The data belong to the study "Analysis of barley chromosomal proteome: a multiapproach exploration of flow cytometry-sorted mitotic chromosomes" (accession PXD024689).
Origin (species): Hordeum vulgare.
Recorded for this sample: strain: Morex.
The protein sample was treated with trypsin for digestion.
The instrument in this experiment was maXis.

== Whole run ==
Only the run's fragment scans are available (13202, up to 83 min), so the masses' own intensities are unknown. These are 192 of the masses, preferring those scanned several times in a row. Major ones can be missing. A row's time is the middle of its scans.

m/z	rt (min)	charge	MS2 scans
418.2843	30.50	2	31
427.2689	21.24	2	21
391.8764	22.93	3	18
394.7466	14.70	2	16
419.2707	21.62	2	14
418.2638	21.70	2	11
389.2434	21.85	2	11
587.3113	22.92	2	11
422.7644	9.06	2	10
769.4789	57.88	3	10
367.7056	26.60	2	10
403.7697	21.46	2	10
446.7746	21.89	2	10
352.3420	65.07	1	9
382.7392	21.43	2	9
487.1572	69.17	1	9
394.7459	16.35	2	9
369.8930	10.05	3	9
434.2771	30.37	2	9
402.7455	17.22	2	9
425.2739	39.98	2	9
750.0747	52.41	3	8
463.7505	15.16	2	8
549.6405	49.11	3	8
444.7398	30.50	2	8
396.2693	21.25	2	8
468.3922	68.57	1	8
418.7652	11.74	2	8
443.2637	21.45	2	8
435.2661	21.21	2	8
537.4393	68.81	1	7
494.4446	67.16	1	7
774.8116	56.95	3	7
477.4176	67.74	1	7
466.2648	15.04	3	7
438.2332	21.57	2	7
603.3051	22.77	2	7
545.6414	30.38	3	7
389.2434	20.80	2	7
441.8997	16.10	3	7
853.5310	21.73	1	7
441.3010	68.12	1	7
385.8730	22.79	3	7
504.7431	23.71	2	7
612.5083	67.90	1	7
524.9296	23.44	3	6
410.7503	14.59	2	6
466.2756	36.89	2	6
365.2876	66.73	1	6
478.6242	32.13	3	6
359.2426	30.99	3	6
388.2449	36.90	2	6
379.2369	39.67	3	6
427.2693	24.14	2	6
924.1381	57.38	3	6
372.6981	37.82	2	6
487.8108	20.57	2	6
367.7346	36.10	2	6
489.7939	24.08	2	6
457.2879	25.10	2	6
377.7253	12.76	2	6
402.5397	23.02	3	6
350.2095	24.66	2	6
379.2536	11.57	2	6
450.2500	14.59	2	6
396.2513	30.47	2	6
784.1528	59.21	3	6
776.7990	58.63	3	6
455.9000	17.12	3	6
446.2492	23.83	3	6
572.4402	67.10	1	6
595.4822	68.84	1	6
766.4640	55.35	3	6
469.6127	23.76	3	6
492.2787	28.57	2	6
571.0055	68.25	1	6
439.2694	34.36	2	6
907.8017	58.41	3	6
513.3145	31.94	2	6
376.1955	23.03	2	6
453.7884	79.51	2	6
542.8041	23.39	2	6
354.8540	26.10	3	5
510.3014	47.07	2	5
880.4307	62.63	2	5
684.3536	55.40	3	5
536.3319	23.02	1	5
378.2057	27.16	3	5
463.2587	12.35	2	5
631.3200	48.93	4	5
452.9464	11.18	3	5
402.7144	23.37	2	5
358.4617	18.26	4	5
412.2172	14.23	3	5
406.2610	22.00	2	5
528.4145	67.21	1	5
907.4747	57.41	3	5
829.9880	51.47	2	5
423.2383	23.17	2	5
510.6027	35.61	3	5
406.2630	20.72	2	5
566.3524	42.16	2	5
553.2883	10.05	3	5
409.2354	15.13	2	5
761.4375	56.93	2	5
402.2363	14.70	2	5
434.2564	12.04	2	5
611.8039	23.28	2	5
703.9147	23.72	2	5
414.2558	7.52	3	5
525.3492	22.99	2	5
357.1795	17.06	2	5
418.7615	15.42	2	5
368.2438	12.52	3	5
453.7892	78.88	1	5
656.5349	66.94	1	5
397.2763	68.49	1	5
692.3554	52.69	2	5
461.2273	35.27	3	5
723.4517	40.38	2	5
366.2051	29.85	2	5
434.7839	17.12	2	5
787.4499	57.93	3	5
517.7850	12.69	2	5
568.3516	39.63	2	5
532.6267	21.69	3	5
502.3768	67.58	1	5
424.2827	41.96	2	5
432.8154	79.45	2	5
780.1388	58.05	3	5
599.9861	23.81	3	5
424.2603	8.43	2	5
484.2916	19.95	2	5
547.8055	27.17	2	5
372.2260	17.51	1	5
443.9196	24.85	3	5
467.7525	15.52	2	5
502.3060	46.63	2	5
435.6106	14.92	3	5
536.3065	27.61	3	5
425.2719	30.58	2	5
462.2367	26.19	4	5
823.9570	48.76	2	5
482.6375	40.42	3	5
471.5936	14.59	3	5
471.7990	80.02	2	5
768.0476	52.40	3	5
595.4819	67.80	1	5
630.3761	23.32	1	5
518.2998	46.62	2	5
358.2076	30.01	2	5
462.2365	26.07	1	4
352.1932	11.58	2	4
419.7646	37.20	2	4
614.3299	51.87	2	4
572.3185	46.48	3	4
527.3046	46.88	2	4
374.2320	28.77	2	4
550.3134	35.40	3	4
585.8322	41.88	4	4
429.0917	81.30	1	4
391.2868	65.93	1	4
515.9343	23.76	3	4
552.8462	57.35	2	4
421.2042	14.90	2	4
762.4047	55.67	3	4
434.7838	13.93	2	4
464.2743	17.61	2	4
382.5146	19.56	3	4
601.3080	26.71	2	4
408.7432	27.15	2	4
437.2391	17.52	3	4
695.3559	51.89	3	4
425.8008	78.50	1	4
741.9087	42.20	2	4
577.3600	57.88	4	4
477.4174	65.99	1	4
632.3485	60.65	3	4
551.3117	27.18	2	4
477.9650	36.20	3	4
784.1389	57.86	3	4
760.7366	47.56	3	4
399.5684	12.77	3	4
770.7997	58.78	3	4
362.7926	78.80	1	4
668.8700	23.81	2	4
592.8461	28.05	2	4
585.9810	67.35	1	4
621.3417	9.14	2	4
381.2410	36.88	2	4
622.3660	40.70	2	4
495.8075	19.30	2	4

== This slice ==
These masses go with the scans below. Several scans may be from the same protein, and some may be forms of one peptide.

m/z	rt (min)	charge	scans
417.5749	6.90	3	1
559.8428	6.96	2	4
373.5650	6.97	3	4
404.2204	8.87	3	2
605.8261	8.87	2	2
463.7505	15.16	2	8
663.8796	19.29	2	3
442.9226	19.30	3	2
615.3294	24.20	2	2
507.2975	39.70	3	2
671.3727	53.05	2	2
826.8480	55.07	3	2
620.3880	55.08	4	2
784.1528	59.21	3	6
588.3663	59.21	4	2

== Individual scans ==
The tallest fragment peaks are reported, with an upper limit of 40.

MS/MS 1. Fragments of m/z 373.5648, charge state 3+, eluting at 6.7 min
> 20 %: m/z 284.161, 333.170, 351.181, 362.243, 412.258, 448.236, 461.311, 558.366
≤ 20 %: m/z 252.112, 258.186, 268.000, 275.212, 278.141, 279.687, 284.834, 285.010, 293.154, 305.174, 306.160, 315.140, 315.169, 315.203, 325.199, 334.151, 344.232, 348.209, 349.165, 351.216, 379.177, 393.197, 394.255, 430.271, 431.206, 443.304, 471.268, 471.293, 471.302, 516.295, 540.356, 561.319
Peak annotations: 275.212 -> y(2) +KK, 362.243 -> y(3) +S, 461.311 -> y(4) +V, 558.366 -> y(5) +P, 279.687 -> y(5)++, 252.112 -> b(2) +HN, 351.181 -> b(3) +V, 448.236 -> b(4) +P, 561.319 -> b(5) +I, 258.186 -> y(2)-NH3, 344.232 -> y(3)-H2O, 443.304 -> y(4)-H2O, 540.356 -> y(5)-H2O, 333.170 -> b(3)-H2O, 334.151 -> b(3)-NH3, 431.206 -> b(4)-NH3, 284.161 -> internal-PVS, 315.203 -> internal-VSK, 412.258 -> internal-PVSK
Best candidate: HNVPIPVSKK
Confidence: confident, 99%
Protein: argininosuccinate synthase (LOC123442236, A0A8I7B3H4)

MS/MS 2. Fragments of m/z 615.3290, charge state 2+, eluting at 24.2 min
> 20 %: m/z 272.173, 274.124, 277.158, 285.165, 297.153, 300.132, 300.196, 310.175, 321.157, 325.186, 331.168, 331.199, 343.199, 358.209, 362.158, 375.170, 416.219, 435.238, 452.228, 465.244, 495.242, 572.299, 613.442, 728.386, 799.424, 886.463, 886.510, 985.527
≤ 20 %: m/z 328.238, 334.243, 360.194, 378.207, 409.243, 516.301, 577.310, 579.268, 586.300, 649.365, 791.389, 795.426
Peak annotations: 272.173 -> y(2) +PR, 435.238 -> y(3) +Y, 572.299 -> y(4) +H, 728.386 -> y(6) +GV, 799.424 -> y(7) +A, 886.463 -> y(8) +S, 985.527 -> y(9) +V, 795.426 -> b(8), 300.196 -> internal-LVS
Best candidate: MLVSAGVHYPR
Confidence: confident, 99%
Protein: Beta-galactosidase (LOC123398825, A0A8I7B8P4)

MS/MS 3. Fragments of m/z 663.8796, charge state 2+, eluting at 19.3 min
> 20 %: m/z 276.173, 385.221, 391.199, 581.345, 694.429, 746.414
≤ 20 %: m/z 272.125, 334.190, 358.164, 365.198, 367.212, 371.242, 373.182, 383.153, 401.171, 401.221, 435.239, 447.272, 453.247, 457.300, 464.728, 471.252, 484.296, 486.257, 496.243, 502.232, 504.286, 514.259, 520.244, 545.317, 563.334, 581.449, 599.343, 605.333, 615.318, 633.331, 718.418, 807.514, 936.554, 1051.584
Peak annotations: 385.221 -> y(3) +HTK, 484.296 -> y(4) +V, 581.345 -> y(5) +P, 694.429 -> y(6) +I, 807.514 -> y(7) +I, 936.554 -> y(8) +E, 1051.584 -> y(9) +D, 276.173 -> b(2) +FK, 391.199 -> b(3) +D, 520.244 -> b(4) +E, 633.331 -> b(5) +I, 746.414 -> b(6) +I, 367.212 -> y(3)-H2O, 563.334 -> y(5)-H2O, 502.232 -> b(4)-H2O, 615.318 -> b(5)-H2O, 365.198 -> b(6)-NH3++, 605.333 -> a(5), 718.418 -> a(6), 334.190 -> internal-PVH, 358.164 -> internal-DEI, 435.239 -> internal-PVHT, 447.272 -> internal-IPVH, 486.257 -> internal-KDEI
Best candidate: FKDEIIPVHTK
Confidence: confident, 99%
Protein: acetyl-CoA C-acyltransferase (F2CXK6)

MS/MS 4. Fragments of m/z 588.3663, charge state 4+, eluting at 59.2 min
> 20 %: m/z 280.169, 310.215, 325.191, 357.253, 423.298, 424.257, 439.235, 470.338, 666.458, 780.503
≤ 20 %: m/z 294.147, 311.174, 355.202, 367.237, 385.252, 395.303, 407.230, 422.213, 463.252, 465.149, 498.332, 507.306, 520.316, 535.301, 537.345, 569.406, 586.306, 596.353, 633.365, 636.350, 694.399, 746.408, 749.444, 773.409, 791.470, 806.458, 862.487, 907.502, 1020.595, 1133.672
Peak annotations: 357.253 -> y(3) +LPK, 470.338 -> y(4) +L, 569.406 -> y(5) +V, 666.458 -> y(6) +P, 780.503 -> y(7) +N, 385.252 -> b(4), 498.332 -> b(5) +I, 1133.672 -> b(12), 310.215 -> b(3)-H2O, 367.237 -> b(4)-H2O, 311.174 -> internal-NPV, 325.191 -> internal-IPN, 423.298 -> internal-PVLL, 424.257 -> internal-VIPN, 439.235 -> internal-PNIN
Best candidate: LLTGITIAHGGVIPNINPVLLPK
Confidence: fairly confident, 90%
Protein: Histone H2A (LOC123403336, A0A8I6XRZ9)

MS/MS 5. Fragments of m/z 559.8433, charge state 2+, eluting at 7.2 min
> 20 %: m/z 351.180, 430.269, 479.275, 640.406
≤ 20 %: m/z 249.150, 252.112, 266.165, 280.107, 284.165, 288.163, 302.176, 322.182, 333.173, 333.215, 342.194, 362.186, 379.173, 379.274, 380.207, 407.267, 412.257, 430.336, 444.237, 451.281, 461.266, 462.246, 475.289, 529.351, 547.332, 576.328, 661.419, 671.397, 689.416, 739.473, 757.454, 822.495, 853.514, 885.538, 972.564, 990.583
Peak annotations: 333.215 -> y(3) +VSK, 430.269 -> y(4) +P, 640.406 -> y(6) +PI, 739.473 -> y(7) +V, 853.514 -> y(8) +N, 990.583 -> y(9) +H, 266.165 -> b(2) +KH, 380.207 -> b(3) +N, 479.275 -> b(4) +V, 576.328 -> b(5) +P, 689.416 -> b(6) +I, 885.538 -> b(8) +PV, 972.564 -> b(9) +S, 412.257 -> y(4)-H2O, 461.266 -> b(4)-H2O, 462.246 -> b(4)-NH3, 671.397 -> b(6)-H2O, 451.281 -> a(4), 661.419 -> a(6), 252.112 -> internal-HN, 284.165 -> internal-PVS, 351.180 -> internal-HNV, 407.267 -> internal-VPIP
Best candidate: KHNVPIPVSK
Confidence: confident, 99%
Protein: argininosuccinate synthase (LOC123442236, A0A8I7B3H4)

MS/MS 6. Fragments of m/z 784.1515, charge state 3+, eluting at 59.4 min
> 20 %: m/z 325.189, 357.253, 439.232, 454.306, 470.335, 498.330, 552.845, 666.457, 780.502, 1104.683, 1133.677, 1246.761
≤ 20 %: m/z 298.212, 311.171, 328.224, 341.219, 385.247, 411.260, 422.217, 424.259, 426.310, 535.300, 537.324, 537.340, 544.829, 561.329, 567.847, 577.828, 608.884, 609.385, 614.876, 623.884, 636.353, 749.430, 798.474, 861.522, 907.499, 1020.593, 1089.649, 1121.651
The same neutral mass as scan 4, at another charge and at about the same time. Shared peaks include that scan's b(4), b(5), b(12), y(3), y(4), y(6) and y(7).
Peak annotations: 357.253 -> y(3) +LPK, 470.335 -> y(4) +L, 666.457 -> y(6) +PV, 780.502 -> y(7) +N, 1104.683 -> y(10) +PNI, 552.845 -> y(10)++, 609.385 -> y(11)++ +I, 328.224 -> b(3) +LLT, 385.247 -> b(4) +G, 498.330 -> b(5) +I, 1133.677 -> b(12), 1246.761 -> b(13) +I, 623.884 -> b(13)++, 614.876 -> b(13)-H2O++, 311.171 -> internal-NPV, 325.189 -> internal-IPN, 424.259 -> internal-VIPN, 439.232 -> internal-PNIN
Best candidate: LLTGITIAHGGVIPNINPVLLPK
Confidence: fairly confident, 90%
Protein: Histone H2A (LOC123403336, A0A8I6XRZ9)

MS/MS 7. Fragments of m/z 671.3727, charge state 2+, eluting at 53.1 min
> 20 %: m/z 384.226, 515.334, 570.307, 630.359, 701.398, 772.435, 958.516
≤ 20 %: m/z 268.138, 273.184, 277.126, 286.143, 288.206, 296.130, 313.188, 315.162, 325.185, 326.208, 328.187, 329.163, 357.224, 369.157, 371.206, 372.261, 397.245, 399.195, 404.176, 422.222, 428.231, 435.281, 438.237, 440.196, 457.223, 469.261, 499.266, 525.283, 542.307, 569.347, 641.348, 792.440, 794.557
Peak annotations: 288.206 -> y(2) +LR, 515.334 -> y(4) +NL, 630.359 -> y(5) +D, 701.398 -> y(6) +A, 772.435 -> y(7) +A, 958.516 -> y(8) +W, 384.226 -> b(4), 570.307 -> b(5) +W, 641.348 -> b(6) +A, 313.188 -> internal-ALQ, 329.163 -> internal-WAA, 428.231 -> internal-LQW, 457.223 -> internal-QWAA, 499.266 -> internal-ALQW
Best candidate: AALQWAADNLLR
Confidence: confident, 99%
Protein: Universal stress protein 3739 (D2XV67)

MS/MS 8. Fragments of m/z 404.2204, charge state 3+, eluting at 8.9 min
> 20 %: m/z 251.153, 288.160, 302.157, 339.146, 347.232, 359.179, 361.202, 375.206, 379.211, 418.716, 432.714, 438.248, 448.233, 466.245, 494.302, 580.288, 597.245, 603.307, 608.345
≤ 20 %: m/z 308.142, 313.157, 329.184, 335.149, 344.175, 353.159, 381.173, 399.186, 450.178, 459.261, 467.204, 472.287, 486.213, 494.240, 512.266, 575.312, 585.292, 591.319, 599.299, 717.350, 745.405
Peak annotations: 347.232 -> y(3) +LSK, 494.302 -> y(4) +F, 608.345 -> y(5) +N, 745.405 -> y(6) +H, 251.153 -> b(2) +HI, 379.211 -> b(3) +Q, 466.245 -> b(4) +S, 603.307 -> b(5) +H, 302.157 -> b(5)++, 717.350 -> b(6) +N, 359.179 -> b(6)++, 432.714 -> b(7)++ +F, 591.319 -> y(5)-NH3, 361.202 -> b(3)-H2O, 448.233 -> b(4)-H2O, 585.292 -> b(5)-H2O, 438.248 -> a(4), 575.312 -> a(5), 329.184 -> internal-IQS, 335.149 -> internal-QSH-H2O, 339.146 -> internal-SHN, 353.159 -> internal-QSH, 375.206 -> internal-NFL, 467.204 -> internal-QSHN, 486.213 -> internal-SHNF, 512.266 -> internal-HNFL
Best candidate: HIQSHNFLSK
Confidence: confident, 99%
Protein: acetyl-CoA C-acyltransferase (F2CXK6)

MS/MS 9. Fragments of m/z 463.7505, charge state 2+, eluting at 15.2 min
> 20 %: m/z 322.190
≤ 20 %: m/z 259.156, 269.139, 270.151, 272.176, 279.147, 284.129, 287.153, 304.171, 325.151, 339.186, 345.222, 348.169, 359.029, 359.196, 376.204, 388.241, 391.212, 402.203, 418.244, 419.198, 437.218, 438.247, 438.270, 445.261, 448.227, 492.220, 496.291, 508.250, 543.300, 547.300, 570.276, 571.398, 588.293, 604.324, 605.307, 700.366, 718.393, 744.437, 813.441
Peak annotations: nothing assigned
Best candidate: unidentified

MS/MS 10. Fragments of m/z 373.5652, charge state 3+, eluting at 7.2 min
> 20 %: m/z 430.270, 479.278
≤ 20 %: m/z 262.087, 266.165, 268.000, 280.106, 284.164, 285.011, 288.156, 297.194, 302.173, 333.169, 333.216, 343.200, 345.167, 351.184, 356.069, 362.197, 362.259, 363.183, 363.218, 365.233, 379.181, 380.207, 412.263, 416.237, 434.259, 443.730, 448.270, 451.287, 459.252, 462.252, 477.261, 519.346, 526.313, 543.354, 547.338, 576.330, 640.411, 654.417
The same neutral mass as scan 5, in a different charge state and at about the same time. The peaks in common include that scan's b(2), b(3), b(4), b(5), y(3), y(4) and y(6).
Peak annotations: 333.216 -> y(3) +VSK, 430.270 -> y(4) +P, 543.354 -> y(5) +I, 640.411 -> y(6) +P, 266.165 -> b(2) +KH, 380.207 -> b(3) +N, 479.278 -> b(4) +V, 576.330 -> b(5) +P, 412.263 -> y(4)-H2O, 362.197 -> b(3)-H2O, 363.183 -> b(3)-NH3, 462.252 -> b(4)-NH3, 284.164 -> internal-PVS
Best candidate: KHNVPIPVSK
Confidence: confident, 99%
Protein: argininosuccinate synthase (LOC123442236, A0A8I7B3H4)

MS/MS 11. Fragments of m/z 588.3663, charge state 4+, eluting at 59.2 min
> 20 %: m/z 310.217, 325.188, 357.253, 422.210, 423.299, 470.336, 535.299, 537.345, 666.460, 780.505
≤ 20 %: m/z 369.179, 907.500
Same precursor as scan 4 and at about the same time. The peaks in common include that scan's y(3), y(4), y(6) and y(7).
Peak annotations: 357.253 -> y(3) +LPK, 470.336 -> y(4) +L, 666.460 -> y(6) +PV, 780.505 -> y(7) +N, 310.217 -> b(3)-H2O, 325.188 -> internal-IPN, 423.299 -> internal-PVLL
Best candidate: LLTGITIAHGGVIPNINPVLLPK
Confidence: tentative, 60%
Protein: Histone H2A (LOC123403336, A0A8I6XRZ9), if the peptide is right

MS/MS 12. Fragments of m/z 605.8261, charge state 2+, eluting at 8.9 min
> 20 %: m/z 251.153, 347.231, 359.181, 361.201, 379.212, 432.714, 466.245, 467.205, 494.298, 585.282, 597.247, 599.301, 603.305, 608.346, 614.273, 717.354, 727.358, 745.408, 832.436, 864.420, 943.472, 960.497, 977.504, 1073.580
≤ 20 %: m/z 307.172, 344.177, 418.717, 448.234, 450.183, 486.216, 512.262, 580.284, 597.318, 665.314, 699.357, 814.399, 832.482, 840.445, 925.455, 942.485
The same neutral mass as scan 8, in a different charge state and at about the same time. Shared peaks include scan 8's b(5), b(6), b(6)++, b(7)++, y(3), y(4), y(5) and y(6).
Peak annotations: 347.231 -> y(3) +LSK, 494.298 -> y(4) +F, 608.346 -> y(5) +N, 745.408 -> y(6) +H, 832.436 -> y(7) +S, 960.497 -> y(8) +Q, 1073.580 -> y(9) +I, 251.153 -> b(2) +HI, 379.212 -> b(3) +Q, 466.245 -> b(4) +S, 603.305 -> b(5) +H, 717.354 -> b(6) +N, 359.181 -> b(6)++, 864.420 -> b(7) +F, 432.714 -> b(7)++, 977.504 -> b(8) +L, 942.485 -> y(8)-H2O, 943.472 -> y(8)-NH3, 361.201 -> b(3)-H2O, 448.234 -> b(4)-H2O, 597.318 -> precursor-NH3++, 467.205 -> internal-QSHN, 486.216 -> internal-SHNF, 512.262 -> internal-HNFL
Best candidate: HIQSHNFLSK
Confidence: confident, 99%
Protein: acetyl-CoA C-acyltransferase (F2CXK6)

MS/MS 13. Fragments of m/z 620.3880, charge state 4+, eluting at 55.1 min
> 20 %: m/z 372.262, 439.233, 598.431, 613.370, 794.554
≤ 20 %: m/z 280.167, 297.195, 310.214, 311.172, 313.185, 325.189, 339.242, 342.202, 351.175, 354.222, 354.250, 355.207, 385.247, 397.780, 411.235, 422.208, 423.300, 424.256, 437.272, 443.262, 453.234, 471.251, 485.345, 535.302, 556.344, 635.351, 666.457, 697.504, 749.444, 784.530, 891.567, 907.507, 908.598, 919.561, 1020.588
Against scan 4, this peptide measures about 128.09 Da heavier. Recurring here: scan 4's b(4). Shifted by that mass: scan 4's y(3) to 485.345 (y(4) here), y(4) to 598.431 (y(5) here), y(5) to 697.504 (y(6) here), y(6) to 794.554 (y(7) here), y(7) to 908.598 (y(8) here).
Peak annotations: 372.262 -> y(3) +PKK, 485.345 -> y(4) +L, 598.431 -> y(5) +L, 697.504 -> y(6) +V, 794.554 -> y(7) +P, 397.780 -> y(7)++, 908.598 -> y(8) +N, 385.247 -> b(4), 354.250 -> y(3)-H2O, 891.567 -> y(8)-NH3, 310.214 -> b(3)-H2O, 311.172 -> internal-NPV, 325.189 -> internal-IPN, 339.242 -> internal-LPK, 423.300 -> internal-PVLL, 424.256 -> internal-VIPN, 439.233 -> internal-PNIN, 635.351 -> internal-PNINPV
Best candidate: LLTGITIAHGGVIPNINPVLLPKK
Confidence: fairly confident, 90%
Protein: Histone H2A (LOC123403336, A0A8I6XRZ9)

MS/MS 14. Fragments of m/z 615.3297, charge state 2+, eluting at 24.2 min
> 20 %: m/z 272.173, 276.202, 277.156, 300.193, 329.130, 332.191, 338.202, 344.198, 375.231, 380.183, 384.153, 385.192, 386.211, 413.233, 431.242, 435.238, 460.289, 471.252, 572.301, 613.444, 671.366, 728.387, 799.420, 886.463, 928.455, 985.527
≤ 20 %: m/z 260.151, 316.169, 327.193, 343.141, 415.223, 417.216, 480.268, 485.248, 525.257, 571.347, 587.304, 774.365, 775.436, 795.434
The same precursor as scan 2 and at about the same time. Shared peaks include that scan's b(8), y(2), y(3), y(4), y(6), y(7), y(8) and y(9).
Peak annotations: 272.173 -> y(2) +PR, 435.238 -> y(3) +Y, 572.301 -> y(4) +H, 671.366 -> y(5) +V, 728.387 -> y(6) +G, 799.420 -> y(7) +A, 886.463 -> y(8) +S, 985.527 -> y(9) +V, 344.198 -> b(3) +MLV, 795.434 -> b(8), 300.193 -> internal-LVS
Best candidate: MLVSAGVHYPR
Confidence: confident, 99%
Protein: Beta-galactosidase (LOC123398825, A0A8I7B8P4)

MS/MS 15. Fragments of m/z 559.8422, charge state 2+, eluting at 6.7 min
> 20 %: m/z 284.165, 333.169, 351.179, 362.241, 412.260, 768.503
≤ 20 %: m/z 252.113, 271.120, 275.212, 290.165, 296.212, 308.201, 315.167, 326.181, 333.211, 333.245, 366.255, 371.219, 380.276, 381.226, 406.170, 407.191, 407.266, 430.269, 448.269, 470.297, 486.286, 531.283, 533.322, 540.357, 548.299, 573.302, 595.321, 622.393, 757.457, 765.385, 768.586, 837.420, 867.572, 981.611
Same neutral mass as scan 1, at another charge and at about the same time. Shared peaks include that scan's b(2), b(3), y(2) and y(3).
Peak annotations: 275.212 -> y(2) +KK, 362.241 -> y(3) +S, 768.503 -> y(7), 867.572 -> y(8) +V, 981.611 -> y(9) +N, 252.113 -> b(2) +HN, 351.179 -> b(3) +V, 540.357 -> y(5)-H2O, 333.169 -> b(3)-H2O, 284.165 -> internal-PVS, 308.201 -> internal-PIP, 407.266 -> internal-VPIP, 412.260 -> internal-PVSK, 622.393 -> internal-PIPVSK
Best candidate: HNVPIPVSKK
Confidence: confident, 99%
Protein: argininosuccinate synthase (LOC123442236, A0A8I7B3H4)

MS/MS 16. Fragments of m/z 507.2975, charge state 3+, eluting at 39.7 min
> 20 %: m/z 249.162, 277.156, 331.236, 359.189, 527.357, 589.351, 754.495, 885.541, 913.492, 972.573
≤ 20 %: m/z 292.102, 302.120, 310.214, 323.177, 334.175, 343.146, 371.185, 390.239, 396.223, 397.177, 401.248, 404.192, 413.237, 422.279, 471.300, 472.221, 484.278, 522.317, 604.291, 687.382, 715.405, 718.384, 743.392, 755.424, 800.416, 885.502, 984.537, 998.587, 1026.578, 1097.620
Peak annotations: 331.236 -> y(3) +IAK, 527.357 -> y(5) +PV, 754.495 -> y(7) +AR, 885.541 -> y(8) +M, 972.573 -> y(9) +S, 277.156 -> b(2) +YL, 390.239 -> b(3) +L, 687.382 -> b(13)++, 249.162 -> a(2), 310.214 -> internal-PVI, 359.189 -> internal-MAR
Best candidate: YLLGTSMARPVIAK
Confidence: confident, 99%
Protein: argininosuccinate synthase (LOC123442236, A0A8I7B3H4)

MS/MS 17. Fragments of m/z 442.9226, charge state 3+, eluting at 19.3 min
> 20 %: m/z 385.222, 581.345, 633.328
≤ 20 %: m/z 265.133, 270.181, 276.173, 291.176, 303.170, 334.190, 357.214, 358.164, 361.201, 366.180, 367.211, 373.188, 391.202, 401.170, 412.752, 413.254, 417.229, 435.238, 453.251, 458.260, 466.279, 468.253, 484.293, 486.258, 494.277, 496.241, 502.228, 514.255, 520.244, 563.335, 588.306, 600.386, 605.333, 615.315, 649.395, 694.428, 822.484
Same neutral mass as scan 3, at another charge and at about the same time. The peaks in common include scan 3's b(2), b(3), b(4), b(5), y(3), y(4), y(5) and y(6).
Peak annotations: 385.222 -> y(3) +HTK, 484.293 -> y(4) +V, 581.345 -> y(5) +P, 291.176 -> y(5)++, 694.428 -> y(6) +I, 276.173 -> b(2) +FK, 391.202 -> b(3) +D, 520.244 -> b(4) +E, 633.328 -> b(5) +I, 367.211 -> y(3)-H2O, 466.279 -> y(4)-H2O, 563.335 -> y(5)-H2O, 373.188 -> b(3)-H2O, 502.228 -> b(4)-H2O, 615.315 -> b(5)-H2O, 605.333 -> a(5), 334.190 -> internal-PVH, 358.164 -> internal-DEI, 435.238 -> internal-PVHT, 486.258 -> internal-KDEI
Best candidate: FKDEIIPVHTK
Confidence: confident, 99%
Protein: acetyl-CoA C-acyltransferase (F2CXK6)

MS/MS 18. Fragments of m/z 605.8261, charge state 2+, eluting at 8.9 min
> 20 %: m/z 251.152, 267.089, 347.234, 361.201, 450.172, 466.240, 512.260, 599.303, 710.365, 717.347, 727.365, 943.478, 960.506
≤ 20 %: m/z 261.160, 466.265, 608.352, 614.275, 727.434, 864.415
The same precursor as scan 12 and at about the same time. Recurring here: that scan's b(2), b(4), b(6), b(7), y(3), y(5) and y(8).
Peak annotations: 347.234 -> y(3) +LSK, 608.352 -> y(5) +NF, 960.506 -> y(8) +QSH, 251.152 -> b(2) +HI, 466.240 -> b(4) +QS, 717.347 -> b(6) +HN, 864.415 -> b(7) +F, 943.478 -> y(8)-NH3, 361.201 -> b(3)-H2O, 261.160 -> internal-FL
Best candidate: HIQSHNFLSK
Confidence: confident, 99%
Protein: acetyl-CoA C-acyltransferase (F2CXK6)

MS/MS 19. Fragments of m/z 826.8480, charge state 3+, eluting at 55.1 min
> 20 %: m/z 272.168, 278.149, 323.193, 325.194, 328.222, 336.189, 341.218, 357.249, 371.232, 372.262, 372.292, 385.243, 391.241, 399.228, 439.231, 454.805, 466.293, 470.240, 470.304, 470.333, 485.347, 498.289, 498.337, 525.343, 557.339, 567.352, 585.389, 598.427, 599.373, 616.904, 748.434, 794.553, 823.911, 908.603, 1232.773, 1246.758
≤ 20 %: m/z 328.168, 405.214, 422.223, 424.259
Same neutral mass as scan 13, in a different charge state and at about the same time. The peaks in common include scan 13's b(4), y(3), y(4), y(5), y(7) and y(8).
Peak annotations: 372.262 -> y(3) +PKK, 485.347 -> y(4) +L, 598.427 -> y(5) +L, 794.553 -> y(7) +PV, 908.603 -> y(8) +N, 454.805 -> y(8)++, 1232.773 -> y(11) +PNI, 328.222 -> b(3) +LLT, 385.243 -> b(4) +G, 498.337 -> b(5) +I, 599.373 -> b(6) +T, 1246.758 -> b(13), 357.249 -> a(4), 470.333 -> a(5), 424.259 -> internal-VIPN, 439.231 -> internal-PNIN
Best candidate: LLTGITIAHGGVIPNINPVLLPKK
Confidence: fairly confident, 90%
Protein: Histone H2A (LOC123403336, A0A8I6XRZ9)

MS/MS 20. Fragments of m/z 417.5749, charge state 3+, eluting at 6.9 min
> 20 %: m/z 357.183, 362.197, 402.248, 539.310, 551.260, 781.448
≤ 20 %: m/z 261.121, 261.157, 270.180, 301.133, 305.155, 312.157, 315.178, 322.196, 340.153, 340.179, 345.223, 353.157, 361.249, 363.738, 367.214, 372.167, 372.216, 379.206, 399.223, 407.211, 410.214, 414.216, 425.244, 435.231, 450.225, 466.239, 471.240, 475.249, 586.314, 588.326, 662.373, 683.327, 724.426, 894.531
Peak annotations: 345.223 -> y(3) +IGR, 402.248 -> y(4) +G, 539.310 -> y(5) +H, 724.426 -> y(7) +GK, 781.448 -> y(8) +G, 894.531 -> y(9) +I, 357.183 -> b(3) +LNE, 340.153 -> b(3)-NH3
Best candidate: LNEIGGKHGIGR
Confidence: confident, 99%
Protein: argininosuccinate synthase (LOC123442236, A0A8I7B3H4)

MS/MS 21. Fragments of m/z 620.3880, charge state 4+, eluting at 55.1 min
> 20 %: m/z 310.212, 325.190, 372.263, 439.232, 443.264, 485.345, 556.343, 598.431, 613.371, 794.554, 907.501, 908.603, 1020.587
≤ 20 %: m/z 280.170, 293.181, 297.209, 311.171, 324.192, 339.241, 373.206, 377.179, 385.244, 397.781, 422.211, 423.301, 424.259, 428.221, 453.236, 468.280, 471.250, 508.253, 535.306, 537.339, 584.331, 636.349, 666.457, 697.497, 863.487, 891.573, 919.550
Same precursor as scan 13 and at about the same time. Shared peaks include scan 13's b(4), y(3), y(4), y(5), y(6), y(7), y(7)++ and y(8).
Peak annotations: 372.263 -> y(3) +PKK, 485.345 -> y(4) +L, 598.431 -> y(5) +L, 697.497 -> y(6) +V, 794.554 -> y(7) +P, 397.781 -> y(7)++, 908.603 -> y(8) +N, 385.244 -> b(4), 891.573 -> y(8)-NH3, 310.212 -> b(3)-H2O, 311.171 -> internal-NPV, 325.190 -> internal-IPN, 339.241 -> internal-LPK, 423.301 -> internal-PVLL, 424.259 -> internal-VIPN, 439.232 -> internal-PNIN
Best candidate: LLTGITIAHGGVIPNINPVLLPKK
Confidence: fairly confident, 90%
Protein: Histone H2A (LOC123403336, A0A8I6XRZ9)

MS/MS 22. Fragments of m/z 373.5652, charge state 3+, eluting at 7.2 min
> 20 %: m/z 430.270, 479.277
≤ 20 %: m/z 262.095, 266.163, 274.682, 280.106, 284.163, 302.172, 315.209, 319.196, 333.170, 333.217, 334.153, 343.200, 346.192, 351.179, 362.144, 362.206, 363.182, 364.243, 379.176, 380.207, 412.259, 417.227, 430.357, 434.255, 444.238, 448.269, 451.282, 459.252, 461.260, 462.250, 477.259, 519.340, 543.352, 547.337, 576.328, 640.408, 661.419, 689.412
Same precursor as scan 10 and at about the same time. The peaks in common include scan 10's b(2), b(3), b(4), b(5), y(3), y(4), y(5) and y(6).
Peak annotations: 333.217 -> y(3) +VSK, 430.270 -> y(4) +P, 543.352 -> y(5) +I, 640.408 -> y(6) +P, 266.163 -> b(2) +KH, 380.207 -> b(3) +N, 479.277 -> b(4) +V, 576.328 -> b(5) +P, 689.412 -> b(6) +I, 315.209 -> y(3)-H2O, 412.259 -> y(4)-H2O, 363.182 -> b(3)-NH3, 461.260 -> b(4)-H2O, 462.250 -> b(4)-NH3, 451.282 -> a(4), 661.419 -> a(6), 284.163 -> internal-PVS, 351.179 -> internal-HNV
Best candidate: KHNVPIPVSK
Confidence: confident, 99%
Protein: argininosuccinate synthase (LOC123442236, A0A8I7B3H4)

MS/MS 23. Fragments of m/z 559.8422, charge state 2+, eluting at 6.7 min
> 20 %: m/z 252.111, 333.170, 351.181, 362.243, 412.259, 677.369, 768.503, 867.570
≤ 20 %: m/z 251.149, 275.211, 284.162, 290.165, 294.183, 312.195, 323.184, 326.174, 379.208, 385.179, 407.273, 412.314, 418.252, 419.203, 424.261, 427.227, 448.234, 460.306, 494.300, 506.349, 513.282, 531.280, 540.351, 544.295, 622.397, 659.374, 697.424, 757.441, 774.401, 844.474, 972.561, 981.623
The same precursor as scan 15 and at about the same time. The peaks in common include scan 15's b(2), b(3), y(2), y(3), y(7), y(8) and y(9).
Peak annotations: 275.211 -> y(2) +KK, 362.243 -> y(3) +S, 768.503 -> y(7), 867.570 -> y(8) +V, 981.623 -> y(9) +N, 252.111 -> b(2) +HN, 351.181 -> b(3) +V, 448.234 -> b(4) +P, 757.441 -> b(7) +IPV, 844.474 -> b(8) +S, 540.351 -> y(5)-H2O, 333.170 -> b(3)-H2O, 544.295 -> b(5)-NH3, 323.184 -> a(3), 284.162 -> internal-PVS, 412.259 -> internal-PVSK, 424.261 -> internal-NVPI, 494.300 -> internal-PIPVS, 622.397 -> internal-PIPVSK
Best candidate: HNVPIPVSKK
Confidence: confident, 99%
Protein: argininosuccinate synthase (LOC123442236, A0A8I7B3H4)

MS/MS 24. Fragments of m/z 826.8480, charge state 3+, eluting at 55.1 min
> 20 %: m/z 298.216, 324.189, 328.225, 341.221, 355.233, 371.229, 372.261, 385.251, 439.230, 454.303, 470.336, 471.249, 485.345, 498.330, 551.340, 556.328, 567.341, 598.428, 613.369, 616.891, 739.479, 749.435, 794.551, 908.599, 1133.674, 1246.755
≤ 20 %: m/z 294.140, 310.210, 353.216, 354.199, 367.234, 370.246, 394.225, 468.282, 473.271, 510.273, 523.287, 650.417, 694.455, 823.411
The same precursor as scan 19 and at about the same time. The peaks in common include that scan's b(4), b(5), b(13), y(3), y(4), y(5), y(7) and y(8).
Peak annotations: 372.261 -> y(3) +PKK, 485.345 -> y(4) +L, 598.428 -> y(5) +L, 794.551 -> y(7) +PV, 908.599 -> y(8) +N, 616.891 -> y(11)++ +PNI, 328.225 -> b(3) +LLT, 385.251 -> b(4) +G, 498.330 -> b(5) +I, 1133.674 -> b(12), 567.341 -> b(12)++, 1246.755 -> b(13) +I, 355.233 -> y(3)-NH3, 310.210 -> b(3)-H2O, 367.234 -> b(4)-H2O, 694.455 -> b(7)-H2O, 470.336 -> a(5), 439.230 -> internal-PNIN
Best candidate: LLTGITIAHGGVIPNINPVLLPKK
Confidence: fairly confident, 90%
Protein: Histone H2A (LOC123403336, A0A8I6XRZ9)

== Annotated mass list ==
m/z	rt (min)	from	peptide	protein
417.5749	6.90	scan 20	LNEIGGKHGIGR	argininosuccinate synthase (A0A8I7B3H4)
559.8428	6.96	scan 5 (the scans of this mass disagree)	KHNVPIPVSK	argininosuccinate synthase (A0A8I7B3H4)
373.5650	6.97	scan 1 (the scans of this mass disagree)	HNVPIPVSKK	argininosuccinate synthase (A0A8I7B3H4)
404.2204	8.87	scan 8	HIQSHNFLSK	acetyl-CoA C-acyltransferase (F2CXK6)
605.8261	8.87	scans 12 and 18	HIQSHNFLSK	acetyl-CoA C-acyltransferase (F2CXK6)
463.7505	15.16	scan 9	unassigned	-
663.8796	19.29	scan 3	FKDEIIPVHTK	acetyl-CoA C-acyltransferase (F2CXK6)
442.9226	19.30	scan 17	FKDEIIPVHTK	acetyl-CoA C-acyltransferase (F2CXK6)
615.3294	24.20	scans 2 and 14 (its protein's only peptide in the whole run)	MLVSAGVHYPR	Beta-galactosidase (A0A8I7B8P4) (rests on one peptide)
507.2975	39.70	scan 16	YLLGTSMARPVIAK	argininosuccinate synthase (A0A8I7B3H4)
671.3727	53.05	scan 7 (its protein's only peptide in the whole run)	AALQWAADNLLR	Universal stress protein 3739 (D2XV67) (rests on one peptide)
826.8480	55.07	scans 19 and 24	LLTGITIAHGGVIPNINPVLLPKK	Histone H2A (A0A8I6XRZ9)
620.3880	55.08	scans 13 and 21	LLTGITIAHGGVIPNINPVLLPKK	Histone H2A (A0A8I6XRZ9)
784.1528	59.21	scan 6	LLTGITIAHGGVIPNINPVLLPK	Histone H2A (A0A8I6XRZ9)
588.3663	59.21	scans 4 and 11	LLTGITIAHGGVIPNINPVLLPK	Histone H2A (A0A8I6XRZ9)

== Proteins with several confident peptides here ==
- Scans 1, 5, 10, 15, 16, 20, 22 and 23: 4 peptides of argininosuccinate synthase (LOC123442236, A0A8I7B3H4). These scans cover residues 162-175, 237-247 and 320-331 of its 475 residues.
- Scans 3, 8, 12, 17 and 18: 2 peptides of acetyl-CoA C-acyltransferase (F2CXK6). These scans cover residues 231-241 and 447-456 of its 460 residues.
- Scans 4, 6, 13, 19, 21 and 24: 2 peptides of Histone H2A (LOC123403336, A0A8I6XRZ9). These scans cover residues 110-133 of its 155 residues. Scan 11 may belong here too.